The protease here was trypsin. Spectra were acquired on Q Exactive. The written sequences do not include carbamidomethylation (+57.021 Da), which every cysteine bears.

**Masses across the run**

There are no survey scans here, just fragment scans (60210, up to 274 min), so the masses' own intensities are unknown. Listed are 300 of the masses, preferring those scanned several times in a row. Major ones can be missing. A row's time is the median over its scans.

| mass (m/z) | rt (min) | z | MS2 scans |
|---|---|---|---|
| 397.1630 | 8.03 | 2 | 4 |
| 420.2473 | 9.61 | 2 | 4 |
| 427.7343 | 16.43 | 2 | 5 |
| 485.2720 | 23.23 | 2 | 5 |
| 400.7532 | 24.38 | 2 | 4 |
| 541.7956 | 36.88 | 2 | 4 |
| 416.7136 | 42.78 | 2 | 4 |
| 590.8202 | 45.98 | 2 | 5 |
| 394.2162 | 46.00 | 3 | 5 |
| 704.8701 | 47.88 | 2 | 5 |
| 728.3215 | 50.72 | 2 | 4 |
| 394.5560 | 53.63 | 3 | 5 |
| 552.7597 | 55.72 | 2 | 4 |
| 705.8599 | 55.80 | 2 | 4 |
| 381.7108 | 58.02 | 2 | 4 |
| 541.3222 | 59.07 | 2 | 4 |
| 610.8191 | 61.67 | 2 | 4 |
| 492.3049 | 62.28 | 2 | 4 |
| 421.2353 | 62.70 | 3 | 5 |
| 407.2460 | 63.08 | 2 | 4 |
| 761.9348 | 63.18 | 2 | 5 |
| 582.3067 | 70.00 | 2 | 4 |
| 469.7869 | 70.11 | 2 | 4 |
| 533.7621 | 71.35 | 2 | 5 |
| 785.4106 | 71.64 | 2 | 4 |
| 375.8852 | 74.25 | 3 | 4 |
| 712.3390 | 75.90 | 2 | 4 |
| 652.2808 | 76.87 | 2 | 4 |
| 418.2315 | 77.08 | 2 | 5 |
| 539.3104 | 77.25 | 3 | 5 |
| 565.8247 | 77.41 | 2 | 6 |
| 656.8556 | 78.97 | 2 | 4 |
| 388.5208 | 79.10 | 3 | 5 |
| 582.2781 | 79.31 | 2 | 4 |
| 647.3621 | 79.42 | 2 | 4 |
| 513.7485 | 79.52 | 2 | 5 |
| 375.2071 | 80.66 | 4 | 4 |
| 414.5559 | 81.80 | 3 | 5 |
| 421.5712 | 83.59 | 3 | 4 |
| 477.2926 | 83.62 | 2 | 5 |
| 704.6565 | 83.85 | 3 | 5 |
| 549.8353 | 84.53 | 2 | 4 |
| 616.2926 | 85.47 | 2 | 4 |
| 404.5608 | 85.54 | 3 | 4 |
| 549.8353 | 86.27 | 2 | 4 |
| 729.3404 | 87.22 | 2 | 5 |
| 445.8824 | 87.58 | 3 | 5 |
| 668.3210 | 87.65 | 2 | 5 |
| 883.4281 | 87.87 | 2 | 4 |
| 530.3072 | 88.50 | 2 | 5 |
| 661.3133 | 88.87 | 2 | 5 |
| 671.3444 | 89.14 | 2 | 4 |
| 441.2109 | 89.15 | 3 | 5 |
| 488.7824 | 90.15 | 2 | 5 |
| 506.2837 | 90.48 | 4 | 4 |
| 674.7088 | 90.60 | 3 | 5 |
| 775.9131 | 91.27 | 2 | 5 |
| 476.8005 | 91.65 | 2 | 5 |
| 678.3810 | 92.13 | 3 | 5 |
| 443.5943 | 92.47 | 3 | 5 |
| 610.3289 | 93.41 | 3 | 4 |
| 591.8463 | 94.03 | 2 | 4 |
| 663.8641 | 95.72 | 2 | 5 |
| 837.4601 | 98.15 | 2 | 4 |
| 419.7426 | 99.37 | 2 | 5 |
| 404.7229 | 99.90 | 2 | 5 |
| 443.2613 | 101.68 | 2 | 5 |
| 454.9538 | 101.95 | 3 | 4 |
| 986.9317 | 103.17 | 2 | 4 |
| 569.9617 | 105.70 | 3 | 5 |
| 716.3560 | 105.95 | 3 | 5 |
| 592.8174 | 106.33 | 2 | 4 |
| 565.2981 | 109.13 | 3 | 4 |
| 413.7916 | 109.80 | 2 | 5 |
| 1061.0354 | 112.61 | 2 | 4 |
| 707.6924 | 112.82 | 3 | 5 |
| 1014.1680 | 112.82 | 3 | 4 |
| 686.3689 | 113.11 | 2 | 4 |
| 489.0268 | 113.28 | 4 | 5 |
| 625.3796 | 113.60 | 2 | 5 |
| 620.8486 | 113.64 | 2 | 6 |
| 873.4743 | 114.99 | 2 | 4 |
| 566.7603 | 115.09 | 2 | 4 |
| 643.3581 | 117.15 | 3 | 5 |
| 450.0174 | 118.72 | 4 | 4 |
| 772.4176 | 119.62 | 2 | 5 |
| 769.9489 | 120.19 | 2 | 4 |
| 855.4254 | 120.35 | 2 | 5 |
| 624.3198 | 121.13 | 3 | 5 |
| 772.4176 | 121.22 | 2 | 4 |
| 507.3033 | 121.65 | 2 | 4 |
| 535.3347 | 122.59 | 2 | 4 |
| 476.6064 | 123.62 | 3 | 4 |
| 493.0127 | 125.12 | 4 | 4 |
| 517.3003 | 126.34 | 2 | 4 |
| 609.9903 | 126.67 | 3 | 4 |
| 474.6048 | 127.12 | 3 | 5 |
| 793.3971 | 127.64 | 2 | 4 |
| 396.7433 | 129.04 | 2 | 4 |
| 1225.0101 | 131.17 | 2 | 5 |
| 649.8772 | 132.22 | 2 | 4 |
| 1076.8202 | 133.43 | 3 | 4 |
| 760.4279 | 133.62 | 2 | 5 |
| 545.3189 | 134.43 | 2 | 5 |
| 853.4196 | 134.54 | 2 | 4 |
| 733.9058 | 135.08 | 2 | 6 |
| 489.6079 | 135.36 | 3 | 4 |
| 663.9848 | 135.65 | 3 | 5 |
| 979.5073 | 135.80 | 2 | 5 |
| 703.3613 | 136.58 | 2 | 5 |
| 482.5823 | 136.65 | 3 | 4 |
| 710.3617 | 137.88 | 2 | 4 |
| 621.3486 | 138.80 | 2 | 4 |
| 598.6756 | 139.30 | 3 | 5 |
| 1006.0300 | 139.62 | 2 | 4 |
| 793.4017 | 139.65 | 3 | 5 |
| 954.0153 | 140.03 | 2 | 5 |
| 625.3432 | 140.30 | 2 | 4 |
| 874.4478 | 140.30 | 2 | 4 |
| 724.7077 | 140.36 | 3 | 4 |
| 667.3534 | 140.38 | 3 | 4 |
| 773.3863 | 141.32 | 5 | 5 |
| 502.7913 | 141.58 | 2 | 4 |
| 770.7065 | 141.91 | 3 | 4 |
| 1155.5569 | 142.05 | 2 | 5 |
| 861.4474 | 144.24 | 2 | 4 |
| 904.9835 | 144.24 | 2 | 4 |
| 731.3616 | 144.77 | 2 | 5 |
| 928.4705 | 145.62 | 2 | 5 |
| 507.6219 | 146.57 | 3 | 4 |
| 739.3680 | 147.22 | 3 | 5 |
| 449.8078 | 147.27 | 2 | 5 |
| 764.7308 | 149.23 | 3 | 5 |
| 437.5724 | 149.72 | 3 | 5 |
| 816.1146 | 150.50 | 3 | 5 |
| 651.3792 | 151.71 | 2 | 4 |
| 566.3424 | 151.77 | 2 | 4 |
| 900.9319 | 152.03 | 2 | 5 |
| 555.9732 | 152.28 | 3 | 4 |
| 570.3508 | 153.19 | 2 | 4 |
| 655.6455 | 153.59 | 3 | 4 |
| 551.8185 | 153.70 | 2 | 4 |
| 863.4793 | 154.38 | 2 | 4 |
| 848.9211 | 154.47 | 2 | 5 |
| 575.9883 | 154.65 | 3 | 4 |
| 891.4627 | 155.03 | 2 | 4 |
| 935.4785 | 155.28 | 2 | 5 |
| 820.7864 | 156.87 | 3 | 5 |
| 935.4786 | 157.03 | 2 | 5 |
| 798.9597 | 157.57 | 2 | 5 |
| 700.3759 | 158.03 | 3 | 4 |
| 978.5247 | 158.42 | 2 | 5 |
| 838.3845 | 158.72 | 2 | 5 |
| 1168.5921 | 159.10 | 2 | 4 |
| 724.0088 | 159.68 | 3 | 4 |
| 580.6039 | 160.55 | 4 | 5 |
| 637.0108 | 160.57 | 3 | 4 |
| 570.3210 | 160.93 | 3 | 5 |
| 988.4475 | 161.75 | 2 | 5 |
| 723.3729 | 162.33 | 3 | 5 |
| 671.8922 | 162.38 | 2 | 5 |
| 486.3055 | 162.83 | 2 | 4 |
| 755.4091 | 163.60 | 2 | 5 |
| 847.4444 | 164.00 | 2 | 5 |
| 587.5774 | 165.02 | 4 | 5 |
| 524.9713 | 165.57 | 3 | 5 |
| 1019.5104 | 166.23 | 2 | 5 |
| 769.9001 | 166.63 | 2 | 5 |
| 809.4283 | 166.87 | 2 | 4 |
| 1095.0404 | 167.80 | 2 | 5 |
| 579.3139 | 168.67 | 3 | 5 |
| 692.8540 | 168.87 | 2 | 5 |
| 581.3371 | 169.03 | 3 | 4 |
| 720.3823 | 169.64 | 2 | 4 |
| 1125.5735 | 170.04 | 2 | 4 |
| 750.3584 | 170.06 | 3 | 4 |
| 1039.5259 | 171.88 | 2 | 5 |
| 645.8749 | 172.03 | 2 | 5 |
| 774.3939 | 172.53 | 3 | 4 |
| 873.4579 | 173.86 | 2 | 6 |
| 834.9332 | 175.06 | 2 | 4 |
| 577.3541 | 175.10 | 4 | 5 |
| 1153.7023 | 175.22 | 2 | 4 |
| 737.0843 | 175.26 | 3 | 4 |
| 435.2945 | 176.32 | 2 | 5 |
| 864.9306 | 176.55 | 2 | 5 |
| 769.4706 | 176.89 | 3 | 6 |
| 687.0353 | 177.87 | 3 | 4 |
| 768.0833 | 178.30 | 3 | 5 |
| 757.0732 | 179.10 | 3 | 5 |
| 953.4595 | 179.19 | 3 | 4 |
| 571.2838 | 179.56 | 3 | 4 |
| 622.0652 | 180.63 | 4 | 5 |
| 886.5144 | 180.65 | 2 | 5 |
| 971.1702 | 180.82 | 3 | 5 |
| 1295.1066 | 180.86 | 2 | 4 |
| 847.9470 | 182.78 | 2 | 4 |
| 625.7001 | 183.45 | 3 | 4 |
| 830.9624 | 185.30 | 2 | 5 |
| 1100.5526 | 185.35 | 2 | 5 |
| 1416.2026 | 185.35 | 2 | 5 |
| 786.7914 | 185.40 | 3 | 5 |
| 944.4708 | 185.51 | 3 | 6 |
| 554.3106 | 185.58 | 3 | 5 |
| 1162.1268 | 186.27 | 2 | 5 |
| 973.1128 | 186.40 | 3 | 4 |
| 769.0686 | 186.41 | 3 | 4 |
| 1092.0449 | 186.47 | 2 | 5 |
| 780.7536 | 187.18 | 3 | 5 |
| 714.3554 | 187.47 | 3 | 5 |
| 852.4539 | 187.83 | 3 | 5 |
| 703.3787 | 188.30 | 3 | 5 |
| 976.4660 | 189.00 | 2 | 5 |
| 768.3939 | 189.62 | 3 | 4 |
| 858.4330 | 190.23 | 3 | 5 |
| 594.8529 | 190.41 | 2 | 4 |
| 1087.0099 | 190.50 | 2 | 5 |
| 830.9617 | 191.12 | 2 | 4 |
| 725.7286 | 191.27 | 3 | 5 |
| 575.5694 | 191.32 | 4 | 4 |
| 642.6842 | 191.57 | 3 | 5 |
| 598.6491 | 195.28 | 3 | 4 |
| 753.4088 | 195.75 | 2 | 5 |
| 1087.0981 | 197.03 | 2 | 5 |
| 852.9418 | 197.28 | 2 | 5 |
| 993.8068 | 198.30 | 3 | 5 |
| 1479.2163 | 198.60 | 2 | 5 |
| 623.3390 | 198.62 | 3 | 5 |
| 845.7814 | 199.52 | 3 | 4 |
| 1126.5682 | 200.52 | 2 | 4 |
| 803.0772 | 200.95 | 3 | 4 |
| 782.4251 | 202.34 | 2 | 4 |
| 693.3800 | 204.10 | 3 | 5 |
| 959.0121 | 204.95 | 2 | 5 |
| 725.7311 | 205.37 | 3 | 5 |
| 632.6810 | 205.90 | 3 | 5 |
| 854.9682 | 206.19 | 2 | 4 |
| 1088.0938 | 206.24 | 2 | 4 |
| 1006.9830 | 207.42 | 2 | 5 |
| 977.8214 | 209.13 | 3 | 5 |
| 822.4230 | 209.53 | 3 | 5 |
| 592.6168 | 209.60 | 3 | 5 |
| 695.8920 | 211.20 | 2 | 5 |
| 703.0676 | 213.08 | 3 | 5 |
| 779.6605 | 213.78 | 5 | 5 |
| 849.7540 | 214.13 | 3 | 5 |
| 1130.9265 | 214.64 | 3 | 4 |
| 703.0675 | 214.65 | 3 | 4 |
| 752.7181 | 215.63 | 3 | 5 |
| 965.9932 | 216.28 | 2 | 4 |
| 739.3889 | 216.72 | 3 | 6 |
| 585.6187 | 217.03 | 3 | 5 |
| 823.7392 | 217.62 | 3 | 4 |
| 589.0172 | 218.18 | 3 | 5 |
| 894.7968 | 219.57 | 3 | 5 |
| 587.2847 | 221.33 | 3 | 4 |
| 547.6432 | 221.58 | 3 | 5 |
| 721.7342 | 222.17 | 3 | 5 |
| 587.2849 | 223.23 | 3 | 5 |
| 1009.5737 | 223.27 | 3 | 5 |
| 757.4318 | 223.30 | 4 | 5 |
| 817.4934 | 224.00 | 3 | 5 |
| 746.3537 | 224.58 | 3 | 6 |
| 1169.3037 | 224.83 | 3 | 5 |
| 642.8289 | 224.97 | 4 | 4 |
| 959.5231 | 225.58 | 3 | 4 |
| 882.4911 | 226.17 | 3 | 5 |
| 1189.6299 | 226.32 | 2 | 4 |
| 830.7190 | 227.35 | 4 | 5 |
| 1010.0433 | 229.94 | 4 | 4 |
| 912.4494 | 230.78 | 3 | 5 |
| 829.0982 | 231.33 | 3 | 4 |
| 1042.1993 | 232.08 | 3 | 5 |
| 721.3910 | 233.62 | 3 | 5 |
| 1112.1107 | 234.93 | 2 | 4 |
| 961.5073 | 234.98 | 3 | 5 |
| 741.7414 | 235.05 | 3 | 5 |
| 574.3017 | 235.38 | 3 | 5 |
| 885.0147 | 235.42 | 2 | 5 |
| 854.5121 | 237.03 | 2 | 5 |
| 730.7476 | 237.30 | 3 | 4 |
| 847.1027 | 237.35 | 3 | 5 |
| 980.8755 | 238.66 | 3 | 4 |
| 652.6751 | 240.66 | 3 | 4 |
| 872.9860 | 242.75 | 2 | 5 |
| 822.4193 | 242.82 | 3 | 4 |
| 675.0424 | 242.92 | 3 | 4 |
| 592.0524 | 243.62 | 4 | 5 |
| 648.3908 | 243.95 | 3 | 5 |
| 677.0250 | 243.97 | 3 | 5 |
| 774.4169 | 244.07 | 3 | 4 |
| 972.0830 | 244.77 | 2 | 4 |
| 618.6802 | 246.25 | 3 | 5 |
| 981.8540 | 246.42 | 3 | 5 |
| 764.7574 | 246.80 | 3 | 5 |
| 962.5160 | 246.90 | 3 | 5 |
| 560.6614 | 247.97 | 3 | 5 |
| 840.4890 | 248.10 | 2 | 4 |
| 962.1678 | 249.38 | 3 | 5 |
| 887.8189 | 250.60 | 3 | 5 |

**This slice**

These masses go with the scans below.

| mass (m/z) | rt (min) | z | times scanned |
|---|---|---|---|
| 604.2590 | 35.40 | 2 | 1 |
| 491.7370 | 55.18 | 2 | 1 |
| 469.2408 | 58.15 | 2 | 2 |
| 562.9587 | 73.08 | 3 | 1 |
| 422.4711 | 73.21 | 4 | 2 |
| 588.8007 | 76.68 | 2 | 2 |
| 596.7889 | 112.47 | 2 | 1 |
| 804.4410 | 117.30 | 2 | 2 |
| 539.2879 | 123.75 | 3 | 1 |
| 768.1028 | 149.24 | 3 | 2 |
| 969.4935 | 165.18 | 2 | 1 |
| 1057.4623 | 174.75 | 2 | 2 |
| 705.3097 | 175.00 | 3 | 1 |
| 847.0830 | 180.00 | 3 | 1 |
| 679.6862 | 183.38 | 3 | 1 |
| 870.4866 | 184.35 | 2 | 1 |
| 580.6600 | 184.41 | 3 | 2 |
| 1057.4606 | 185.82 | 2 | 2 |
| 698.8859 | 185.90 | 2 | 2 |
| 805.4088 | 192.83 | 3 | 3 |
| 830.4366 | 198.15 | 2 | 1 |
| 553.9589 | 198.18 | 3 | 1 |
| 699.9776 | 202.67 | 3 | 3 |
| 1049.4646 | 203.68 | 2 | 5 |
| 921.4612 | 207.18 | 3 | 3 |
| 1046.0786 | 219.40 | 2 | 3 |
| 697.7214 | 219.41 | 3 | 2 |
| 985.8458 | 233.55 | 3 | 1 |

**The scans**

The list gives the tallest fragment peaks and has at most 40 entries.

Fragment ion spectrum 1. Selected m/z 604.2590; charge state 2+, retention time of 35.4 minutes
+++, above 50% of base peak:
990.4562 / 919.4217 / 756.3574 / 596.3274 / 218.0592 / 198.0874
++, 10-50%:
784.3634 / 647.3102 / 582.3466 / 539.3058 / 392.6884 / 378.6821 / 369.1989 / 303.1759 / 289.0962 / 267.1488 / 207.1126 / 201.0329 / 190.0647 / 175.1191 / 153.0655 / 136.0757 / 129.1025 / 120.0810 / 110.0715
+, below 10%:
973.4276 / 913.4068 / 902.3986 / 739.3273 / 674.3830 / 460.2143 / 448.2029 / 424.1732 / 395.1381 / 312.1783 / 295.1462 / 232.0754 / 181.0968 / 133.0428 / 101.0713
Peak labels: 175.1191 [y1 +R] | 312.1783 [y2 +H] | 369.1989 [y3 +G] | 539.3058 [y5 +GL] | 596.3274 [y6 +G] | 756.3574 [y7 +C] | 378.6821 [y7^2] | 919.4217 [y8 +Y] | 460.2143 [y8^2] | 990.4562 [y9 +A] | 218.0592 [b2 +GC] | 289.0962 [b3 +A] | 739.3273 [y7-NH3] | 902.3986 [y8-NH3] | 973.4276 [y9-NH3] | 190.0647 [a2] | 232.0754 [int CA] | 395.1381 [int CAY] | 110.0715 [immonium H] | 133.0428 [immonium C(cam)] | 136.0757 [immonium Y]
Candidate sequences: {"GCAYCGGLGHR": "99%"}

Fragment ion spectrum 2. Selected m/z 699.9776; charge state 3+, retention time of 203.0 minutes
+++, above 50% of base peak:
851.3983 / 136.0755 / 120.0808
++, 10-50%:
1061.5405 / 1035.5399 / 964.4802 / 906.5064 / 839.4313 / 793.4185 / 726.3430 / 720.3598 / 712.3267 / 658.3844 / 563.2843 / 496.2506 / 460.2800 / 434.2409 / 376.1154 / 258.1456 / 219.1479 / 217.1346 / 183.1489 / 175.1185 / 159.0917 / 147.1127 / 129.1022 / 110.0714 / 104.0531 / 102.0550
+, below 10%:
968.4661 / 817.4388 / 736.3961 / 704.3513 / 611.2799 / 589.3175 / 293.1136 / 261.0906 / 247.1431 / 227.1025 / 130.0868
Peak labels: 147.1127 [y1 +K] | 434.2409 [y3 +WT] | 563.2843 [y4 +E] | 726.3430 [y5 +Y] | 839.4313 [y6 +L] | 968.4661 [y7 +E] | 247.1431 [b2 +FV] | 129.1022 [y1-H2O] | 130.0868 [y1-NH3] | 219.1479 [a2] | 261.0906 [int ME] | 293.1136 [int YE] | 376.1154 [int MDE] | 102.0550 [immonium E] | 104.0531 [immonium M] | 120.0808 [immonium F] | 136.0755 [immonium Y] | 159.0917 [immonium W]
Candidate sequences: {"FVMDEVYDMELYEWTK": "90%"}

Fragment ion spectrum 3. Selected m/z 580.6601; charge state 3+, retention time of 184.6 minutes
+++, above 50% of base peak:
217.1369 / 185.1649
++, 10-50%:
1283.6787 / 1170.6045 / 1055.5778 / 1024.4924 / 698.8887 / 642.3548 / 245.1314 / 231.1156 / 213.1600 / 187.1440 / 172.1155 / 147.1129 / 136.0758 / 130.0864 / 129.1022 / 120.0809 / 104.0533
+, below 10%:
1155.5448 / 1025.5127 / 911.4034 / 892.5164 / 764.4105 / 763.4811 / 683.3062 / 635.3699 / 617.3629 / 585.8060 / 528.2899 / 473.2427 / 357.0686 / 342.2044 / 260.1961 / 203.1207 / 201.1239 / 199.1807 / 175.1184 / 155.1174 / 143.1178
Peak labels: 147.1129 [y1 +K] | 260.1961 [y2 +I] | 187.1440 [y3^2 +L] | 635.3699 [y5 +FD] | 763.4811 [y6 +K] | 892.5164 [y7 +E] | 1055.5778 [y8 +Y] | 528.2899 [y8^2] | 1170.6045 [y9 +D] | 585.8060 [y9^2] | 1283.6787 [y10 +L] | 642.3548 [y10^2] | 698.8887 [y11^2 +L] | 764.4105 [y12^2 +M] | 213.1600 [b2 +LV] | 129.1022 [y1-H2O] | 130.0864 [y1-NH3] | 617.3629 [y5-H2O] | 185.1649 [a2] | 203.1207 [int VM-CO] | 217.1369 [int ML-CO] | 231.1156 [int VM] | 245.1314 [int ML] | 342.2044 [int LLD] | 473.2427 [int MLLD] | 104.0533 [immonium M] | 120.0809 [immonium F] | 136.0758 [immonium Y]
Candidate sequences: {"LVMLLDYEKFDLIK": "99%"}

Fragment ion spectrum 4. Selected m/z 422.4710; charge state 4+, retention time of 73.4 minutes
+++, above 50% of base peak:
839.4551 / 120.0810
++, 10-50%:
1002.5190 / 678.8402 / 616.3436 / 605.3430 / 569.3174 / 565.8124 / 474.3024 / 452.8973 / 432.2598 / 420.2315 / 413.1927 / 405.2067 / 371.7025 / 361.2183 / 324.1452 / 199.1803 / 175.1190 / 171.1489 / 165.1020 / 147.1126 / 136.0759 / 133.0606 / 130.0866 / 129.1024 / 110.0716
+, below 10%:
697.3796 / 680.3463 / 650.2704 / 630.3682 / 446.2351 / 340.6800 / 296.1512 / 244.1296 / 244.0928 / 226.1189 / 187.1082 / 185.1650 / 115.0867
Peak labels: 175.1190 [y1 +R] | 361.2183 [y3 +SV] | 474.3024 [y4 +L] | 605.3430 [y5 +M] | 371.7025 [y6^2 +H] | 839.4551 [y7 +P] | 420.2315 [y7^2] | 1002.5190 [y8 +Y] | 565.8124 [y9^2 +K] | 678.8402 [y11-NH3^2] | 171.1489 [a2] | 110.0716 [immonium H] | 136.0759 [immonium Y]
Candidate sequences: {"VVDQDKYPHMLSVR": "99%"}

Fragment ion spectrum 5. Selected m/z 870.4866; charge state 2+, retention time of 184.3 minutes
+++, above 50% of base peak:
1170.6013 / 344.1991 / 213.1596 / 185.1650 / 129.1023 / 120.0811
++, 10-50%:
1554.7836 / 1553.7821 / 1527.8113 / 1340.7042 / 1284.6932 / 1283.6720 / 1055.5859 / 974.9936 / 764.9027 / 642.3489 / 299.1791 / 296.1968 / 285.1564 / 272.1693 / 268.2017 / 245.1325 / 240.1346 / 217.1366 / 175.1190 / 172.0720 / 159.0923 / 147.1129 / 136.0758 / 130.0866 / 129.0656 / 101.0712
The same neutral mass as scan 3, in a different charge state and at about the same time. Shared peaks include that scan's b2, y1, y8, y9, y10 and y10^2.
Peak labels: 147.1129 [y1 +K] | 1055.5859 [y8] | 1170.6013 [y9 +D] | 1283.6720 [y10 +L] | 642.3489 [y10^2] | 1527.8113 [y12 +ML] | 213.1596 [b2 +LV] | 344.1991 [b3 +M] | 129.1023 [y1-H2O] | 130.0866 [y1-NH3] | 185.1650 [a2] | 217.1366 [int ML-CO] | 245.1325 [int ML] | 120.0811 [immonium F] | 136.0758 [immonium Y]
Candidate sequences: {"LVMLLDYEKFDLIK": "90%"}

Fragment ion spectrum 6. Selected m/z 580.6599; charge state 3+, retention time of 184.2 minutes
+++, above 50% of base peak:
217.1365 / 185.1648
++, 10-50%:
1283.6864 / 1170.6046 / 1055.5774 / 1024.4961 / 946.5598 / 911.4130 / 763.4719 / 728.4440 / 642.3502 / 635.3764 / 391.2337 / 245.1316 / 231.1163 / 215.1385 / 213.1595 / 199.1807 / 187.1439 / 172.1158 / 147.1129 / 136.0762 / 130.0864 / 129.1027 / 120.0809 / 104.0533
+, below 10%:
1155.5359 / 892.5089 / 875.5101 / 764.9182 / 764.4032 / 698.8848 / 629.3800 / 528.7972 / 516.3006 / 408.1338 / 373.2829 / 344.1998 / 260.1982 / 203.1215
The same precursor as scan 3 and at about the same time. Shared peaks include that scan's y6, y7, y8, y9, y10, y10^2, y11^2 and y12^2.
Peak labels: 147.1129 [y1 +K] | 260.1982 [y2 +I] | 373.2829 [y3 +L] | 187.1439 [y3^2] | 635.3764 [y5 +FD] | 763.4719 [y6 +K] | 892.5089 [y7 +E] | 1055.5774 [y8 +Y] | 1170.6046 [y9 +D] | 1283.6864 [y10 +L] | 642.3502 [y10^2] | 698.8848 [y11^2 +L] | 764.4032 [y12^2 +M] | 213.1595 [b2 +LV] | 344.1998 [b3 +M] | 129.1027 [y1-H2O] | 130.0864 [y1-NH3] | 185.1648 [a2] | 203.1215 [int VM-CO] | 217.1365 [int ML-CO] | 231.1163 [int VM] | 245.1316 [int ML] | 104.0533 [immonium M] | 120.0809 [immonium F] | 136.0762 [immonium Y]
Candidate sequences: {"LVMLLDYEKFDLIK": "99%"}

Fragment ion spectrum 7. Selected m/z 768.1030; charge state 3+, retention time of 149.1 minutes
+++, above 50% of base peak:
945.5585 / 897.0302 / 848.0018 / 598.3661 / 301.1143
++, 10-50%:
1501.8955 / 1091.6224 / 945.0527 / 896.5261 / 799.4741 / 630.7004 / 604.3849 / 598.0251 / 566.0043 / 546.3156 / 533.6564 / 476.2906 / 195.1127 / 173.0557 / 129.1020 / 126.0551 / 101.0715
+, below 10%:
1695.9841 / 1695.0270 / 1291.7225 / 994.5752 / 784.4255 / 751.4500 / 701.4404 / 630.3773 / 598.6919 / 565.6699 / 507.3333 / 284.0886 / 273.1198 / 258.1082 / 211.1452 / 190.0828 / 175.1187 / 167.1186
Peak labels: 175.1187 [y1 +R] | 598.3661 [y6] | 784.4255 [y8 +AD] | 994.5752 [y10 +PI] | 1091.6224 [y11 +P] | 546.3156 [y11^2] | 799.4741 [y16^2] | 848.0018 [y17^2 +P] | 896.5261 [y18^2 +P] | 945.0527 [y19^2 +P] | 173.0557 [b1 +(carb)-E] | 301.1143 [b2 +Q] | 284.0886 [b2-NH3] | 273.1198 [a2] | 167.1186 [int PP-CO] | 195.1127 [int PP] | 211.1452 [int LP] | 476.2906 [int PPPLA] | 604.3849 [int PPPLAK] | 101.0715 [immonium Q] | 897.0302 [y18^2 13C] | 945.5585 [y19^2 13C]
Candidate sequences: {"(carb)-EQLPPPPPLAKPPIADPAALAR": "90%"}

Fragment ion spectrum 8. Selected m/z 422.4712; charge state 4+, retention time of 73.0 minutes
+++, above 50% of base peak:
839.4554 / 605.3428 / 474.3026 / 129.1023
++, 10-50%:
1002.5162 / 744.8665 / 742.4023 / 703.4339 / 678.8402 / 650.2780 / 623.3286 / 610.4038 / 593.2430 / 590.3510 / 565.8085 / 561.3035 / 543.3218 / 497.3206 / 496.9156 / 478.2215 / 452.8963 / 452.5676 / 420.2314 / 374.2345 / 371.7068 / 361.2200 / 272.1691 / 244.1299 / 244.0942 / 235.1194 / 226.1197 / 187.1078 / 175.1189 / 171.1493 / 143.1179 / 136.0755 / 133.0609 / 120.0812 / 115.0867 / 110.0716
The same precursor as scan 4 and at about the same time. The peaks in common include that scan's y3, y4, y5, y6^2, y7, y7^2, y8 and y9^2.
Peak labels: 175.1189 [y1 +R] | 361.2200 [y3 +SV] | 474.3026 [y4 +L] | 605.3428 [y5 +M] | 742.4023 [y6 +H] | 371.7068 [y6^2] | 839.4554 [y7 +P] | 420.2314 [y7^2] | 1002.5162 [y8 +Y] | 565.8085 [y9^2 +K] | 623.3286 [y10^2 +D] | 744.8665 [y12^2 +DQ] | 496.9156 [y12^3] | 678.8402 [y11-NH3^2] | 171.1493 [a2] | 187.1078 [int SV] | 235.1194 [int PH] | 244.0942 [int DQ] | 244.1299 [int DK] | 110.0716 [immonium H] | 136.0755 [immonium Y]
Candidate sequences: {"VVDQDKYPHMLSVR": "99%"}

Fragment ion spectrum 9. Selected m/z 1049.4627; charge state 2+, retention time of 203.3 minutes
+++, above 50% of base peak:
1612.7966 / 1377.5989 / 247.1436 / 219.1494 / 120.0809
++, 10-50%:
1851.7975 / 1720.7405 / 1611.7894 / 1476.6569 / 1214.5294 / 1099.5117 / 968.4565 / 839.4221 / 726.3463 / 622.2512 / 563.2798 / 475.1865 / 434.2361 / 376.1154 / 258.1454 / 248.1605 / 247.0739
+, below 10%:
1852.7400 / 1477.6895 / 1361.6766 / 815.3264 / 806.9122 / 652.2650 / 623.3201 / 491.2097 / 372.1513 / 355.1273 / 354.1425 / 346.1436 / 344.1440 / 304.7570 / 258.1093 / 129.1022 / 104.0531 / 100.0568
Same neutral mass as scan 2, at another charge and at about the same time. Recurring here: that scan's b2, y3, y4, y5, y6 and y7.
Peak labels: 248.1605 [y2 +TK] | 434.2361 [y3 +W] | 563.2798 [y4 +E] | 726.3463 [y5 +Y] | 839.4221 [y6 +L] | 968.4565 [y7 +E] | 1099.5117 [y8 +M] | 1214.5294 [y9 +D] | 1377.5989 [y10 +Y] | 1476.6569 [y11 +V] | 1720.7405 [y13 +DE] | 1851.7975 [y14 +M] | 247.1436 [b2 +FV] | 622.2512 [b5 +MDE] | 129.1022 [y1-H2O] | 219.1494 [a2] | 247.0739 [int MD] | 344.1440 [int DEV] | 346.1436 [int VMD] | 376.1154 [int MDE] | 475.1865 [int VMDE] | 104.0531 [immonium M] | 120.0809 [immonium F]
Candidate sequences: {"FVMDEVYDMELYEWTK": "99%"}

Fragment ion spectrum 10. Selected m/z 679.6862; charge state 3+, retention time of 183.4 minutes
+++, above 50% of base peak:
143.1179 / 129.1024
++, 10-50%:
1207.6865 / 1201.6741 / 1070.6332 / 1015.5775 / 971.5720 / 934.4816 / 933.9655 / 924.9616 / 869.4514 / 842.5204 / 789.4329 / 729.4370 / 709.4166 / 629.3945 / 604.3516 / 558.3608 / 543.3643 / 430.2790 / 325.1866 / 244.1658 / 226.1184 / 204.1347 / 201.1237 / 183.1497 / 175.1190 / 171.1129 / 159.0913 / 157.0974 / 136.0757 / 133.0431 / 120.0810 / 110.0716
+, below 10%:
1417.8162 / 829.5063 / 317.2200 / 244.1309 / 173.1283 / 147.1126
Peak labels: 175.1190 [y1 +R] | 430.2790 [y4 +ALA] | 543.3643 [y5 +L] | 729.4370 [y6 +W] | 842.5204 [y7 +L] | 971.5720 [y8 +E] | 1070.6332 [y9 +V] | 1207.6865 [y10 +H] | 604.3516 [y10^2] | 1417.8162 [y12 +PL] | 709.4166 [y12^2] | 789.4329 [y13^2 +C] | 869.4514 [y14^2 +C] | 933.9655 [y15^2 +E] | 171.1129 [b2 +AV] | 924.9616 [y15-H2O^2] | 143.1179 [a2] | 110.0716 [immonium H] | 133.0431 [immonium C(cam)] | 159.0913 [immonium W]
Candidate sequences: {"AVECCPLHVELWLALAR": "99%"}

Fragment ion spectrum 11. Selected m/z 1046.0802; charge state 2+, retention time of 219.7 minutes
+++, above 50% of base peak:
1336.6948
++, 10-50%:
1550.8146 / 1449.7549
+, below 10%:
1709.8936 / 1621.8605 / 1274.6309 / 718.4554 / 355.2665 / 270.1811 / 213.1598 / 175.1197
Peak labels: 175.1197 [y1 +R] | 718.4554 [y6] | 1336.6948 [y11] | 1449.7549 [y12 +L] | 1550.8146 [y13 +T] | 1621.8605 [y14 +A] | 213.1598 [b2 +LV] | 270.1811 [b3 +G]
Candidate sequences: {"LVGLSATLPNYEDVALFLR": "90%"}

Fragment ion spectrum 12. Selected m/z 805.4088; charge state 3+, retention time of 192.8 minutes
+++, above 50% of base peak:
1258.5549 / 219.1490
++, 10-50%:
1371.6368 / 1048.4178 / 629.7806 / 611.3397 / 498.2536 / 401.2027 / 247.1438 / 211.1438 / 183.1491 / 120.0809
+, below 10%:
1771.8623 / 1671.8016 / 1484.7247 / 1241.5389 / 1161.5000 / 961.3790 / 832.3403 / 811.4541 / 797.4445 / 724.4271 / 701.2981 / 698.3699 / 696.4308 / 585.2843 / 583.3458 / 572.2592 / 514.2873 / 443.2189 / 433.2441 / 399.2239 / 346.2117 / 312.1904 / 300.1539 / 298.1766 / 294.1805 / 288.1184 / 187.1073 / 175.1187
Peak labels: 175.1187 [y1 +R] | 443.2189 [y3 +HM] | 572.2592 [y4 +E] | 701.2981 [y5 +E] | 832.3403 [y6 +M] | 961.3790 [y7 +E] | 1048.4178 [y8 +S] | 1161.5000 [y9 +I] | 1258.5549 [y10 +P] | 629.7806 [y10^2] | 1371.6368 [y11 +I] | 1484.7247 [y12 +L] | 247.1438 [b2 +FV] | 346.2117 [b3 +V] | 433.2441 [b4 +S] | 219.1490 [a2] | 183.1491 [int PI-CO] | 187.1073 [int VS] | 211.1438 [int PI] | 288.1184 [int TGE] | 294.1805 [int PIT-H2O] | 298.1766 [int SPI] | 300.1539 [int GEL] | 312.1904 [int PIT] | 399.2239 [int SPIT] | 401.2027 [int ITGE] | 498.2536 [int PITGE] | 611.3397 [int PITGEL] | 120.0809 [immonium F]
Candidate sequences: {"FVVSPITGELIPISEMEEHMR": "99%"}

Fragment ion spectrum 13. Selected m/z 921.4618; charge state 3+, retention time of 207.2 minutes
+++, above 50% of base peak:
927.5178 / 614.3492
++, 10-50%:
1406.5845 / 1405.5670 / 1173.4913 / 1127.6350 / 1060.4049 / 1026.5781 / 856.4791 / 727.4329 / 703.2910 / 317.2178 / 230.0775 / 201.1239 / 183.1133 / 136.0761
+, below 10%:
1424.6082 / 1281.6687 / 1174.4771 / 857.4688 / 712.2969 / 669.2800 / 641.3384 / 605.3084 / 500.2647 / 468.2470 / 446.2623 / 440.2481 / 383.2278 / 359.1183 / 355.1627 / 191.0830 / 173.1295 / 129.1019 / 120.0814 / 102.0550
Peak labels: 317.2178 [y3 +GLK] | 446.2623 [y4 +E] | 614.3492 [y6 +PA] | 727.4329 [y7 +I] | 856.4791 [y8 +E] | 927.5178 [y9 +A] | 1026.5781 [y10 +V] | 1127.6350 [y11 +T] | 230.0775 [b2 +ND] | 359.1183 [b3 +E] | 1060.4049 [b9] | 1173.4913 [b10 +L] | 712.2969 [b12^2 +YS] | 129.1019 [y1-H2O] | 500.2647 [y5-NH3] | 1405.5670 [b12-H2O] | 703.2910 [b12-H2O^2] | 173.1295 [int SL-CO] | 183.1133 [int SL-H2O] | 201.1239 [int SL] | 355.1627 [int PAEG] | 468.2470 [int PAEGL] | 102.0550 [immonium E] | 136.0761 [immonium Y]
Candidate sequences: {"NDEEDAKEELYSLVTVAEIPAEGLK": "99%"}

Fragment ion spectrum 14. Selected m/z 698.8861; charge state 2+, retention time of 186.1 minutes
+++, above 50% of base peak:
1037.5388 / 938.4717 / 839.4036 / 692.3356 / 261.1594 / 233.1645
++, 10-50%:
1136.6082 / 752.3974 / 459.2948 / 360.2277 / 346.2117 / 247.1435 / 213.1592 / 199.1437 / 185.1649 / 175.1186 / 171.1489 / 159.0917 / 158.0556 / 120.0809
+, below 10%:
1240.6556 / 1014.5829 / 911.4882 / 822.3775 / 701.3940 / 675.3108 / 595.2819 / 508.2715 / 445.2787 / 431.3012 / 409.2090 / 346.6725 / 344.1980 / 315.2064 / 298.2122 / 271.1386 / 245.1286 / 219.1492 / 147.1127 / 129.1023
Peak labels: 175.1186 [y1 +R] | 595.2819 [y5] | 692.3356 [y6 +P] | 346.6725 [y6^2] | 839.4036 [y7 +F] | 938.4717 [y8 +V] | 1037.5388 [y9 +V] | 1136.6082 [y10 +V] | 261.1594 [b2 +LF] | 360.2277 [b3 +V] | 459.2948 [b4 +V] | 675.3108 [y6-NH3] | 822.3775 [y7-NH3] | 233.1645 [a2] | 431.3012 [a4] | 171.1489 [int VV-CO] | 199.1437 [int VV] | 219.1492 [int FV-CO] | 245.1286 [int FP] | 247.1435 [int FV] | 298.2122 [int VVV] | 344.1980 [int VFP] | 346.2117 [int FVV] | 445.2787 [int FVVV] | 120.0809 [immonium F]
Candidate sequences: {"LFVVVFPSFGER": "99%"}

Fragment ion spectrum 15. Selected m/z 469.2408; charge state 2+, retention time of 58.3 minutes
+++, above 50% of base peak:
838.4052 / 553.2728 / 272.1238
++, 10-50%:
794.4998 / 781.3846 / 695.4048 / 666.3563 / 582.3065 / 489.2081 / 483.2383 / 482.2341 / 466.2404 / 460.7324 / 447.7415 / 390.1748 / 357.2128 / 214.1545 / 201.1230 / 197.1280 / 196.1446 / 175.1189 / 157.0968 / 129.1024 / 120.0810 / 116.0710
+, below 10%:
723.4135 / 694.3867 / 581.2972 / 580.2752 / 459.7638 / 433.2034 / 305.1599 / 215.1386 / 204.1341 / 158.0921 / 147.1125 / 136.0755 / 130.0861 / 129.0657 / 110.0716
Peak labels: 175.1189 [y1 +R] | 466.2404 [y4 +GSF] | 553.2728 [y5 +S] | 666.3563 [y6 +I] | 781.3846 [y7 +D] | 838.4052 [y8 +G] | 157.0968 [b2 +VG] | 272.1238 [b3 +D] | 158.0921 [y1-NH3] | 305.1599 [y2-NH3] | 129.1024 [a2] | 201.1230 [int IS] | 120.0810 [immonium F]
Candidate sequences: {"VGDISGSFR": "99%"}

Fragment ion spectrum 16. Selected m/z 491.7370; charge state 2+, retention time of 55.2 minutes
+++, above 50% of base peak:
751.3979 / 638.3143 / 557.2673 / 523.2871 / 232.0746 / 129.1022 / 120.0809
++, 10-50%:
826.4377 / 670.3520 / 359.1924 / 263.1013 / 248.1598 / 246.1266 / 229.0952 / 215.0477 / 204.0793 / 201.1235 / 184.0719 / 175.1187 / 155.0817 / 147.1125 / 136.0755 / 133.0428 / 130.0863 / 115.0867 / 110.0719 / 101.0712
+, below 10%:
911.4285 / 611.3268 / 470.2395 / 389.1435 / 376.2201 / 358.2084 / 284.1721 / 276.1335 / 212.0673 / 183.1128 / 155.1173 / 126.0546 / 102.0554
Peak labels: 147.1125 [y1 +K] | 248.1598 [y2 +T] | 376.2201 [y3 +Q] | 523.2871 [y4 +F] | 638.3143 [y5 +D] | 751.3979 [y6 +L] | 911.4285 [y7 +C] | 232.0746 [b2 +AC] | 129.1022 [y1-H2O] | 130.0863 [y1-NH3] | 358.2084 [y3-H2O] | 359.1924 [y3-NH3] | 204.0793 [a2] | 263.1013 [int DF] | 276.1335 [int FQ] | 101.0712 [immonium Q] | 120.0809 [immonium F] | 133.0428 [immonium C(cam)]
Candidate sequences: {"ACLDFQTK": "99%"}

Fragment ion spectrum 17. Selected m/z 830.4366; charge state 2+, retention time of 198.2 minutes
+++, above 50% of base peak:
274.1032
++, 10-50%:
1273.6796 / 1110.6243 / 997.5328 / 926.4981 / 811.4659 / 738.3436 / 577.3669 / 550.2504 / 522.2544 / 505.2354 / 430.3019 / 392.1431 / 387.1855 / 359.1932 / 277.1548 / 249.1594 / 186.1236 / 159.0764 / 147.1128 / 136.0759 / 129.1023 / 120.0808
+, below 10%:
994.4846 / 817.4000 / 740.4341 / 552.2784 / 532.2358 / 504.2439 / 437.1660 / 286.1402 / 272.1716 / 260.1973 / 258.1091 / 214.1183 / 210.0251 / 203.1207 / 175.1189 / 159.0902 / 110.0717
Peak labels: 147.1128 [y1 +K] | 260.1973 [y2 +L] | 430.3019 [y4 +GL] | 577.3669 [y5 +F] | 740.4341 [y6 +Y] | 811.4659 [y7 +A] | 926.4981 [y8 +D] | 997.5328 [y9 +A] | 1110.6243 [y10 +I] | 1273.6796 [y11 +Y] | 159.0764 [b2 +TG] | 274.1032 [b3 +D] | 387.1855 [b4 +L] | 550.2504 [b5 +Y] | 129.1023 [y1-H2O] | 532.2358 [b5-H2O] | 359.1932 [a4] | 522.2544 [a5] | 249.1594 [int LY-CO] | 258.1091 [int ADA] | 277.1548 [int LY] | 286.1402 [int GDL] | 120.0808 [immonium F] | 136.0759 [immonium Y]
Candidate sequences: {"TGDLYIADAYFGLLK": "99%"}

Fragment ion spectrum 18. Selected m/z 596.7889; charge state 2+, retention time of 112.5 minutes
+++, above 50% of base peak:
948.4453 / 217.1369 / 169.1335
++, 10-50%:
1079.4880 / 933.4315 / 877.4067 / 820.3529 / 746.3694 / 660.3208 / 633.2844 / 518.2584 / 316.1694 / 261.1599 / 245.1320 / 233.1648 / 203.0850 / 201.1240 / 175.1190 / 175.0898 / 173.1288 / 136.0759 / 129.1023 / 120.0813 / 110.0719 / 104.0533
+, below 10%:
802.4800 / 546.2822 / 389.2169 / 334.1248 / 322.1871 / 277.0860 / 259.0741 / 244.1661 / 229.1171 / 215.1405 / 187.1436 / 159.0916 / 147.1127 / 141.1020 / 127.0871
Peak labels: 175.1190 [y1 +R] | 389.2169 [y3 +VD] | 518.2584 [y4 +E] | 633.2844 [y5 +D] | 746.3694 [y6 +L] | 877.4067 [y7 +M] | 948.4453 [y8 +A] | 1079.4880 [y9 +M] | 245.1320 [b2 +LM] | 316.1694 [b3 +A] | 217.1369 [a2] | 175.0898 [int MA-CO] | 201.1240 [int LD-CO] | 203.0850 [int MA] | 229.1171 [int LD] | 334.1248 [int MAM] | 104.0533 [immonium M]
Candidate sequences: {"LMAMLDEVDR": "99%"}

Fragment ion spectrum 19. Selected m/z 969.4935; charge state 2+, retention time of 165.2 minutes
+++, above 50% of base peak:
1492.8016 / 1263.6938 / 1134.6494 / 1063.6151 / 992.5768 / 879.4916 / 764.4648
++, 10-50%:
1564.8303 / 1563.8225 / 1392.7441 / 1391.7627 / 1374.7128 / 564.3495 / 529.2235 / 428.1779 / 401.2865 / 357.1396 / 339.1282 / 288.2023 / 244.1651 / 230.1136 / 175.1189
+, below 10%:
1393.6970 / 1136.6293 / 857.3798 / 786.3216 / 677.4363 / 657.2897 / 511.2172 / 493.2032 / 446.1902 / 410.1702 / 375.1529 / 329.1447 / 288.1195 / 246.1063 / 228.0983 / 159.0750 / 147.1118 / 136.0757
Peak labels: 175.1189 [y1 +R] | 288.2023 [y2 +L] | 401.2865 [y3 +L] | 564.3495 [y4 +Y] | 677.4363 [y5 +L] | 764.4648 [y6 +S] | 879.4916 [y7 +D] | 992.5768 [y8 +L] | 1063.6151 [y9 +A] | 1134.6494 [y10 +A] | 1263.6938 [y11 +E] | 1391.7627 [y12 +Q] | 1492.8016 [y13 +T] | 1563.8225 [y14 +A] | 159.0750 [b2 +TG] | 246.1063 [b3 +S] | 375.1529 [b4 +E] | 446.1902 [b5 +A] | 1374.7128 [y12-NH3] | 228.0983 [b3-H2O] | 357.1396 [b4-H2O] | 428.1779 [b5-H2O] | 529.2235 [b6-H2O] | 657.2897 [b7-H2O] | 786.3216 [b8-H2O] | 230.1136 [int TQ] | 288.1195 [int SEA] | 329.1447 [int QEA] | 136.0757 [immonium Y] | 1564.8303 [y14 13C]
Candidate sequences: {"TGSEATQEAALDSLYLLR": "99%"}

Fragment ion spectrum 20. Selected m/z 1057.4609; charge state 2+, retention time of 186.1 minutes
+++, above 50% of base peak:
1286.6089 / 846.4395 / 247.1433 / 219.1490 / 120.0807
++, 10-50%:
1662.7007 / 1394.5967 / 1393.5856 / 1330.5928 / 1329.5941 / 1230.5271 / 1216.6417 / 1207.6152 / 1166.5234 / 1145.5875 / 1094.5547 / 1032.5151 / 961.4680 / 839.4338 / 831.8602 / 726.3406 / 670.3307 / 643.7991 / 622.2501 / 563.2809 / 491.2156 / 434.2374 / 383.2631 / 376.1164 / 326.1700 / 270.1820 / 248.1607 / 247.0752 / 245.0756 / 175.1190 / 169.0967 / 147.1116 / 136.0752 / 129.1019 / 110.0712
Compared with scan 2, this peptide measures about 16.00 Da heavier. The peaks in common include that scan's b2, y1, y3, y4, y5 and y6.
Peak labels: 147.1116 [y1 +K] | 248.1607 [y2 +T] | 434.2374 [y3 +W] | 563.2809 [y4 +E] | 726.3406 [y5 +Y] | 839.4338 [y6 +L] | 1230.5271 [y9 +DM(ox)E] | 1393.5856 [y10 +Y] | 247.1433 [b2 +FV] | 622.2501 [b5 +MDE] | 129.1019 [y1-H2O] | 1166.5234 [y9-CH4SO] | 1329.5941 [y10-CH4SO] | 219.1490 [a2] | 245.0756 [int DE] | 247.0752 [int MD] | 376.1164 [int MDE] | 120.0807 [immonium F] | 136.0752 [immonium Y]
Candidate sequences: {"FVMDEVYDM(ox)ELYEWTK": "99%"}

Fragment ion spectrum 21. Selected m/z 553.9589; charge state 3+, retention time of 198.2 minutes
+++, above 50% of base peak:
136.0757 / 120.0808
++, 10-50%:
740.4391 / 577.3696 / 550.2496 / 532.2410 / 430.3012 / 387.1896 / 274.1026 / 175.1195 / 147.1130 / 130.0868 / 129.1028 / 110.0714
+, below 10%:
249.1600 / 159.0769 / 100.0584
The same neutral mass as scan 17, in a different charge state and at about the same time. Shared peaks include scan 17's b2, b3, b4, b5, y1, y4, y5 and y6.
Peak labels: 147.1130 [y1 +K] | 430.3012 [y4 +GLL] | 577.3696 [y5 +F] | 740.4391 [y6 +Y] | 159.0769 [b2 +TG] | 274.1026 [b3 +D] | 387.1896 [b4 +L] | 550.2496 [b5 +Y] | 129.1028 [y1-H2O] | 130.0868 [y1-NH3] | 532.2410 [b5-H2O] | 120.0808 [immonium F] | 136.0757 [immonium Y]
Candidate sequences: {"TGDLYIADAYFGLLK": "99%"}

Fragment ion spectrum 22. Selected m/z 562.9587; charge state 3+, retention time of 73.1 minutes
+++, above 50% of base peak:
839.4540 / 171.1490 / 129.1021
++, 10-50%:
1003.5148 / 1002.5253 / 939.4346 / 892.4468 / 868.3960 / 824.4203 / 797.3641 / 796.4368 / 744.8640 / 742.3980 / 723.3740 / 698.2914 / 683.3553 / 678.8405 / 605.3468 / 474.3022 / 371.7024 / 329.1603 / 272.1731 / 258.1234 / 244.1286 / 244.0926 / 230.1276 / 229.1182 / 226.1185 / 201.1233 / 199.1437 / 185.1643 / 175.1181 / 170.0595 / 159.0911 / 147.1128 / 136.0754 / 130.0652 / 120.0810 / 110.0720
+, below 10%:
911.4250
The same neutral mass as scan 4, in a different charge state and at about the same time. The peaks in common include scan 4's y1, y4, y5, y6^2, y7 and y8.
Peak labels: 175.1181 [y1 +R] | 474.3022 [y4 +LSV] | 605.3468 [y5 +M] | 742.3980 [y6 +H] | 371.7024 [y6^2] | 839.4540 [y7 +P] | 1002.5253 [y8 +Y] | 744.8640 [y12^2] | 199.1437 [b2 +VV] | 678.8405 [y11-NH3^2] | 171.1490 [a2] | 110.0720 [immonium H] | 136.0754 [immonium Y]
Candidate sequences: {"VVDQDKYPHMLSVR": "99%"}

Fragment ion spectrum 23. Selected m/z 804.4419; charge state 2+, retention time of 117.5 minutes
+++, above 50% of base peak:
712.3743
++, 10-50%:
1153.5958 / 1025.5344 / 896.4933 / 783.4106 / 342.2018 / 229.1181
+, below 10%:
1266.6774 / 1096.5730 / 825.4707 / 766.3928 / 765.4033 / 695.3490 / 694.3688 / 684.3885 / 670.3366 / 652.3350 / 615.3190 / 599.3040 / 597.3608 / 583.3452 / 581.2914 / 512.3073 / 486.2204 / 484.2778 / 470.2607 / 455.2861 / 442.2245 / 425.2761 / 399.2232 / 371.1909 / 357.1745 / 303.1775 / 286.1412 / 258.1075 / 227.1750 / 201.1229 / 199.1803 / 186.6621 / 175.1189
Peak labels: 175.1189 [y1 +R] | 303.1775 [y2 +Q] | 615.3190 [y5 +PSQ] | 783.4106 [y7 +AP] | 1025.5344 [y9 +EI] | 1096.5730 [y10 +A] | 1153.5958 [y11 +G] | 1266.6774 [y12 +L] | 229.1181 [b2 +DI] | 342.2018 [b3 +I] | 455.2861 [b4 +L] | 512.3073 [b5 +G] | 583.3452 [b6 +A] | 825.4707 [b8 +EI] | 695.3490 [y6-NH3] | 765.4033 [y7-H2O] | 201.1229 [a2] | 199.1803 [int II-CO] | 227.1750 [int II] | 258.1075 [int GAE] | 371.1909 [int LGAE]
Candidate sequences: {"DIILGAEIAPPSQQR": "99%"}

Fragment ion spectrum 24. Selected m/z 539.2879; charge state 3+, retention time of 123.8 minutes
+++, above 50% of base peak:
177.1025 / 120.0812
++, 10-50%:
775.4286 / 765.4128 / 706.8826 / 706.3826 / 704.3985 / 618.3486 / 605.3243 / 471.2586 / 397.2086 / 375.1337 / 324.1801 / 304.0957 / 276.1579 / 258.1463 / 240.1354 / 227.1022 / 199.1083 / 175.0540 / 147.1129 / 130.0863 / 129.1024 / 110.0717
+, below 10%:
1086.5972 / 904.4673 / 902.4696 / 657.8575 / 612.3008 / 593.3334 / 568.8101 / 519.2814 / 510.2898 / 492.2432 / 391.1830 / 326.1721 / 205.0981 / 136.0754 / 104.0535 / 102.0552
Peak labels: 147.1129 [y1 +K] | 276.1579 [y2 +E] | 391.1830 [y3 +D] | 519.2814 [y4 +K] | 618.3486 [y5 +V] | 765.4128 [y6 +F] | 902.4696 [y7 +H] | 1086.5972 [y9 +AL] | 593.3334 [y10^2 +V] | 657.8575 [y11^2 +E] | 706.3826 [y12^2 +P] | 471.2586 [y12^3] | 205.0981 [b2 +GF] | 129.1024 [y1-H2O] | 130.0863 [y1-NH3] | 258.1463 [y2-H2O] | 177.1025 [a2] | 199.1083 [int PE-CO] | 227.1022 [int PE] | 326.1721 [int PEV] | 397.2086 [int PEVA] | 510.2898 [int PEVAL] | 102.0552 [immonium E] | 110.0717 [immonium H] | 120.0812 [immonium F] | 706.8826 [y12^2 13C]
Candidate sequences: {"GFPEVALHFVKDEK": "99%"}

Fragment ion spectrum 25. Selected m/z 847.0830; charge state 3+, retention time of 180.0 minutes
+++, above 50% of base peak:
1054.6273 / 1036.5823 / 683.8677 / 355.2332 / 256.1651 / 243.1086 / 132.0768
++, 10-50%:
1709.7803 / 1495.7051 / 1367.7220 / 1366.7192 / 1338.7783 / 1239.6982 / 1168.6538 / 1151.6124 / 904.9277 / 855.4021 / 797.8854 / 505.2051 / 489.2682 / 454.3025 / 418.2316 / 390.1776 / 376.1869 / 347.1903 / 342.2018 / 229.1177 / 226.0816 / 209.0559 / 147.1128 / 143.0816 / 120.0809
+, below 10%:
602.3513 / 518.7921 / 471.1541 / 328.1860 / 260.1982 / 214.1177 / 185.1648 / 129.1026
Peak labels: 147.1128 [y1 +K] | 347.1903 [y3 +AE] | 418.2316 [y4 +A] | 489.2682 [y5 +A] | 602.3513 [y6 +I] | 1036.5823 [y10] | 518.7921 [y10^2] | 1151.6124 [y11 +D] | 1495.7051 [y14 +DND] | 797.8854 [y15^2 +V] | 1709.7803 [y16 +D] | 855.4021 [y16^2] | 904.9277 [y17^2 +V] | 243.1086 [b2 +NQ] | 390.1776 [b3 +F] | 505.2051 [b4 +D] | 129.1026 [y1-H2O] | 226.0816 [b2-NH3] | 143.0816 [int AA] | 214.1177 [int AAA] | 229.1177 [int DL] | 256.1651 [int IAA] | 328.1860 [int LVD] | 342.2018 [int DLL] | 376.1869 [int FDL] | 120.0809 [immonium F]
Candidate sequences: {"NQFDLLVDVDNDDPSHLIAAAEK": "99%"}

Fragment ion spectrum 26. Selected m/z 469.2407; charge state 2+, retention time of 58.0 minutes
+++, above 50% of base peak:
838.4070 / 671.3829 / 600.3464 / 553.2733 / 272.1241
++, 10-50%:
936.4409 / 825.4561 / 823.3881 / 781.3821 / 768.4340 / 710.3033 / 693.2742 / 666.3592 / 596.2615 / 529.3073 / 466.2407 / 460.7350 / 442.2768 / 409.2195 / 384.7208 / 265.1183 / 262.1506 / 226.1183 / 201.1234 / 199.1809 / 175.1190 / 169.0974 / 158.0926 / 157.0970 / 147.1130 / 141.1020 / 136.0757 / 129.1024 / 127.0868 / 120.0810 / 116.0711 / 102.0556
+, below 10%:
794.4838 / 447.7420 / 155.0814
Same precursor as scan 15 and at about the same time. Recurring here: that scan's b2, b3, y1, y4, y5, y6, y7 and y8.
Peak labels: 175.1190 [y1 +R] | 409.2195 [y3 +SF] | 466.2407 [y4 +G] | 553.2733 [y5 +S] | 666.3592 [y6 +I] | 781.3821 [y7 +D] | 838.4070 [y8 +G] | 157.0970 [b2 +VG] | 272.1241 [b3 +D] | 158.0926 [y1-NH3] | 129.1024 [a2] | 201.1234 [int IS] | 120.0810 [immonium F]
Candidate sequences: {"VGDISGSFR": "99%"}

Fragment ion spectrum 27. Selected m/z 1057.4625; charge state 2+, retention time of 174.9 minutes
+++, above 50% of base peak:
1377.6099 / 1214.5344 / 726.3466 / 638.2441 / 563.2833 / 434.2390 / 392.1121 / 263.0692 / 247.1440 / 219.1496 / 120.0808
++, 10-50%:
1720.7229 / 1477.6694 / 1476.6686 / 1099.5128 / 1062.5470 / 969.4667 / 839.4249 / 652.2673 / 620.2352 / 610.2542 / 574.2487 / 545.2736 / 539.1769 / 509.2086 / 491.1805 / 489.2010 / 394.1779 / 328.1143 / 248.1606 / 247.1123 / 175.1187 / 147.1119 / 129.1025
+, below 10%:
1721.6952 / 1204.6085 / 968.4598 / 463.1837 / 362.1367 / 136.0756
The same precursor as scan 20, but 11 min earlier. A modification may sit on another residue here, which would move the fragments between the two sites. The peaks in common include scan 20's b2, y1, y2, y3, y4, y5 and y6.
Peak labels: 147.1119 [y1 +K] | 248.1606 [y2 +T] | 434.2390 [y3 +W] | 563.2833 [y4 +E] | 726.3466 [y5 +Y] | 839.4249 [y6 +L] | 968.4598 [y7 +E] | 1099.5128 [y8 +M] | 1214.5344 [y9 +D] | 1377.6099 [y10 +Y] | 1476.6686 [y11 +V] | 1720.7229 [y13 +DE] | 247.1440 [b2 +FV] | 394.1779 [b3 +M(ox)] | 509.2086 [b4 +D] | 638.2441 [b5 +E] | 129.1025 [y1-H2O] | 545.2736 [y4-H2O] | 574.2487 [b5-CH4SO] | 620.2352 [b5-H2O] | 219.1496 [a2] | 610.2542 [a5] | 247.1123 [int VM(ox)] | 263.0692 [int M(ox)D] | 362.1367 [int VM(ox)D] | 392.1121 [int M(ox)DE] | 489.2010 [int DMEL] | 491.1805 [int VM(ox)DE] | 539.1769 [int YDME] | 120.0808 [immonium F] | 136.0756 [immonium Y] | 969.4667 [y7 13C] | 1477.6694 [y11 13C]
Candidate sequences: {"FVM(ox)DEVYDMELYEWTK": "99%"}

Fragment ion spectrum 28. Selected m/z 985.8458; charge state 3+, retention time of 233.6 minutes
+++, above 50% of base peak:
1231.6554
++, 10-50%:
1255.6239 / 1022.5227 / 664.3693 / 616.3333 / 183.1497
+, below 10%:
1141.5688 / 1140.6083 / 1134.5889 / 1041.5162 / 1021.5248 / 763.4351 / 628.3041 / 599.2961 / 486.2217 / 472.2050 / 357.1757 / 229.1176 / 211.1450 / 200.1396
Peak labels: 664.3693 [y5] | 763.4351 [y6 +V] | 1021.5248 [y8 +EE] | 1134.5889 [y9 +I] | 1231.6554 [y10 +P] | 616.3333 [y10^2] | 357.1757 [b4] | 486.2217 [b5 +E] | 599.2961 [b6 +I] | 1041.5162 [b10] | 1140.6083 [b11 +V] | 1255.6239 [b12 +D] | 628.3041 [b12^2] | 200.1396 [a3] | 183.1497 [int IP-CO] | 211.1450 [int IP] | 229.1176 [int DL] | 472.2050 [int DLEN]
Candidate sequences: {"GGLEEIKNEAVDLENIPIEEVFEQLK": "90%"}

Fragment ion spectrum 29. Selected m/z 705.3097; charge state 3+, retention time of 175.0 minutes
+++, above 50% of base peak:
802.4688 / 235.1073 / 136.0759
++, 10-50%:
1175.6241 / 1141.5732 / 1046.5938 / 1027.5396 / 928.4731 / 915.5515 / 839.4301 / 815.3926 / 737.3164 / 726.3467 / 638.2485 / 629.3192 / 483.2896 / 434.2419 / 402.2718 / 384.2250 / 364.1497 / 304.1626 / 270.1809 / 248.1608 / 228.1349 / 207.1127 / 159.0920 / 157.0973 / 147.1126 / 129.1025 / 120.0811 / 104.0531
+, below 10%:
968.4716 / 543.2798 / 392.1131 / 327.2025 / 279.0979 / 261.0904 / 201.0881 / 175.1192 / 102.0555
Same neutral mass as scan 20, at another charge, but 11 min earlier. A modification may sit on another residue here, which would move the fragments between the two sites. Shared peaks include scan 20's y1, y2, y3, y5 and y6.
Peak labels: 147.1126 [y1 +K] | 248.1608 [y2 +T] | 434.2419 [y3 +W] | 726.3467 [y5 +YE] | 839.4301 [y6 +L] | 968.4716 [y7 +E] | 638.2485 [b5] | 737.3164 [b6 +V] | 129.1025 [y1-H2O] | 392.1131 [int M(ox)DE] | 102.0555 [immonium E] | 104.0531 [immonium M] | 120.0811 [immonium F] | 136.0759 [immonium Y] | 159.0920 [immonium W]
Candidate sequences: {"FVM(ox)DEVYDMELYEWTK": "98%"}

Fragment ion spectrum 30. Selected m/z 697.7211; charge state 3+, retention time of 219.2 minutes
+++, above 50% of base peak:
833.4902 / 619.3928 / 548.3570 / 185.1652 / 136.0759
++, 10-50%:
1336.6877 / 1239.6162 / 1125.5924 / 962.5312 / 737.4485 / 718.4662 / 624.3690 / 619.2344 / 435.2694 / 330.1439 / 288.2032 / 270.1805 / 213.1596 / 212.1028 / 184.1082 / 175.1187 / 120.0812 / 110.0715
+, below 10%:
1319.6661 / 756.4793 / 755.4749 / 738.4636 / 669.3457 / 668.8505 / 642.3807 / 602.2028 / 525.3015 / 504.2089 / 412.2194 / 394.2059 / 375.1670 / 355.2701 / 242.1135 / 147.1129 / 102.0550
Same neutral mass as scan 11, at another charge. The peaks in common include scan 11's b2, b3, y1, y6 and y11.
Peak labels: 175.1187 [y1 +R] | 288.2032 [y2 +L] | 435.2694 [y3 +F] | 548.3570 [y4 +L] | 619.3928 [y5 +A] | 718.4662 [y6 +V] | 833.4902 [y7 +D] | 962.5312 [y8 +E] | 1125.5924 [y9 +Y] | 1336.6877 [y11 +PN] | 668.8505 [y11^2] | 213.1596 [b2 +LV] | 270.1805 [b3 +G] | 642.3807 [b7] | 755.4749 [b8 +L] | 1319.6661 [y11-NH3] | 624.3690 [b7-H2O] | 737.4485 [b8-H2O] | 185.1652 [a2] | 184.1082 [int PN-CO] | 212.1028 [int PN] | 375.1670 [int PNY] | 504.2089 [int PNYE] | 619.2344 [int PNYED] | 102.0550 [immonium E] | 120.0812 [immonium F] | 136.0759 [immonium Y]
Candidate sequences: {"LVGLSATLPNYEDVALFLR": "99%"}

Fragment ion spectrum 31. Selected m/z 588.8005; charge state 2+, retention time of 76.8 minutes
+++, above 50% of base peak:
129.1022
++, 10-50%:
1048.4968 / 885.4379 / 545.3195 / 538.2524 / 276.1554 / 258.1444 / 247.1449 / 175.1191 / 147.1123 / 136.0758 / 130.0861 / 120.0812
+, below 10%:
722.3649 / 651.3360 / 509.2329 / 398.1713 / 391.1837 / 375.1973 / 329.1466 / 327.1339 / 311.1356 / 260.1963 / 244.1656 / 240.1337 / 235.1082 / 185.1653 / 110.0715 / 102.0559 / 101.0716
Peak labels: 147.1123 [y1 +K] | 276.1554 [y2 +E] | 391.1837 [y3 +D] | 538.2524 [y4 +F] | 651.3360 [y5 +I] | 722.3649 [y6 +A] | 885.4379 [y7 +Y] | 1048.4968 [y8 +Y] | 129.1022 [y1-H2O] | 130.0861 [y1-NH3] | 258.1444 [y2-H2O] | 509.2329 [b4-NH3] | 235.1082 [int YA] | 327.1339 [int YY] | 398.1713 [int YYA] | 102.0559 [immonium E] | 120.0812 [immonium F] | 136.0758 [immonium Y]
Candidate sequences: {"KYYAIFDEK": "99%"}

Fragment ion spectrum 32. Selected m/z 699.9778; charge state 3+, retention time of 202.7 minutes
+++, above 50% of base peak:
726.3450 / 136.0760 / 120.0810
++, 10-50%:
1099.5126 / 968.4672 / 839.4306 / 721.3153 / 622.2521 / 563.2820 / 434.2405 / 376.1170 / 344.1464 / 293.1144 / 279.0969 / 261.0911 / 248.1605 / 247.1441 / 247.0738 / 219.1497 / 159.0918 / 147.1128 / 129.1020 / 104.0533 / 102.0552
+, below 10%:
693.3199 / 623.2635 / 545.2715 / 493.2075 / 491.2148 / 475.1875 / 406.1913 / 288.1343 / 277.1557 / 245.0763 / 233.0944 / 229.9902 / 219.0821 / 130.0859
The same precursor as scan 2 and at about the same time. The peaks in common include that scan's b2, y1, y3, y4, y5, y6 and y7.
Peak labels: 147.1128 [y1 +K] | 248.1605 [y2 +T] | 434.2405 [y3 +W] | 563.2820 [y4 +E] | 726.3450 [y5 +Y] | 839.4306 [y6 +L] | 968.4672 [y7 +E] | 1099.5126 [y8 +M] | 247.1441 [b2 +FV] | 493.2075 [b4 +MD] | 622.2521 [b5 +E] | 721.3153 [b6 +V] | 129.1020 [y1-H2O] | 130.0859 [y1-NH3] | 545.2715 [y4-H2O] | 219.1497 [a2] | 233.0944 [int ME-CO] | 245.0763 [int DE] | 247.0738 [int MD] | 261.0911 [int ME] | 277.1557 [int LY] | 279.0969 [int YD] | 288.1343 [int WT] | 293.1144 [int YE] | 344.1464 [int DEV] | 376.1170 [int MDE] | 475.1875 [int VMDE] | 102.0552 [immonium E] | 104.0533 [immonium M] | 120.0810 [immonium F] | 136.0760 [immonium Y] | 159.0918 [immonium W]
Candidate sequences: {"FVMDEVYDMELYEWTK": "99%"}

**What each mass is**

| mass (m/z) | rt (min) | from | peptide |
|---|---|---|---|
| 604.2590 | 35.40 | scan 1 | GCAYCGGLGHR |
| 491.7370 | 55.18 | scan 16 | ACLDFQTK |
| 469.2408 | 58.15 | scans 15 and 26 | VGDISGSFR |
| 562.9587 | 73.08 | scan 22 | VVDQDKYPHMLSVR |
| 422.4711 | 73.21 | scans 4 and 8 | VVDQDKYPHMLSVR |
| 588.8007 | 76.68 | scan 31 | KYYAIFDEK |
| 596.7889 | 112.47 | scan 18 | LMAMLDEVDR |
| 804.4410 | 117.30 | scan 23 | DIILGAEIAPPSQQR |
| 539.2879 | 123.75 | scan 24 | GFPEVALHFVKDEK |
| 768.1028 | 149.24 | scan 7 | (carb)-EQLPPPPPLAKPPIADPAALAR |
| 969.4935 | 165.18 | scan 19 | TGSEATQEAALDSLYLLR |
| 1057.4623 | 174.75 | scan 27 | FVM(ox)DEVYDMELYEWTK |
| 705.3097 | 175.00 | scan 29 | FVM(ox)DEVYDMELYEWTK |
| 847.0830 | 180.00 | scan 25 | NQFDLLVDVDNDDPSHLIAAAEK |
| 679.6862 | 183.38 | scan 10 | AVECCPLHVELWLALAR |
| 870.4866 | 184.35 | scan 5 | LVMLLDYEKFDLIK |
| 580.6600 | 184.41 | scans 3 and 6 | LVMLLDYEKFDLIK |
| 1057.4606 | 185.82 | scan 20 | FVMDEVYDM(ox)ELYEWTK |
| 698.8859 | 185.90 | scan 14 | LFVVVFPSFGER |
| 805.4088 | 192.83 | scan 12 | FVVSPITGELIPISEMEEHMR |
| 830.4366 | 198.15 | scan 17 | TGDLYIADAYFGLLK |
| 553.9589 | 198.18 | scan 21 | TGDLYIADAYFGLLK |
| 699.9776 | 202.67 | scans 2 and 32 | FVMDEVYDMELYEWTK |
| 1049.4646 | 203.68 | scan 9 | FVMDEVYDMELYEWTK |
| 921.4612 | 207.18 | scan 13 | NDEEDAKEELYSLVTVAEIPAEGLK |
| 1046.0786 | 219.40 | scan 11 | LVGLSATLPNYEDVALFLR |
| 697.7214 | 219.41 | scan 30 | LVGLSATLPNYEDVALFLR |
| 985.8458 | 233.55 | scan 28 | GGLEEIKNEAVDLENIPIEEVFEQLK |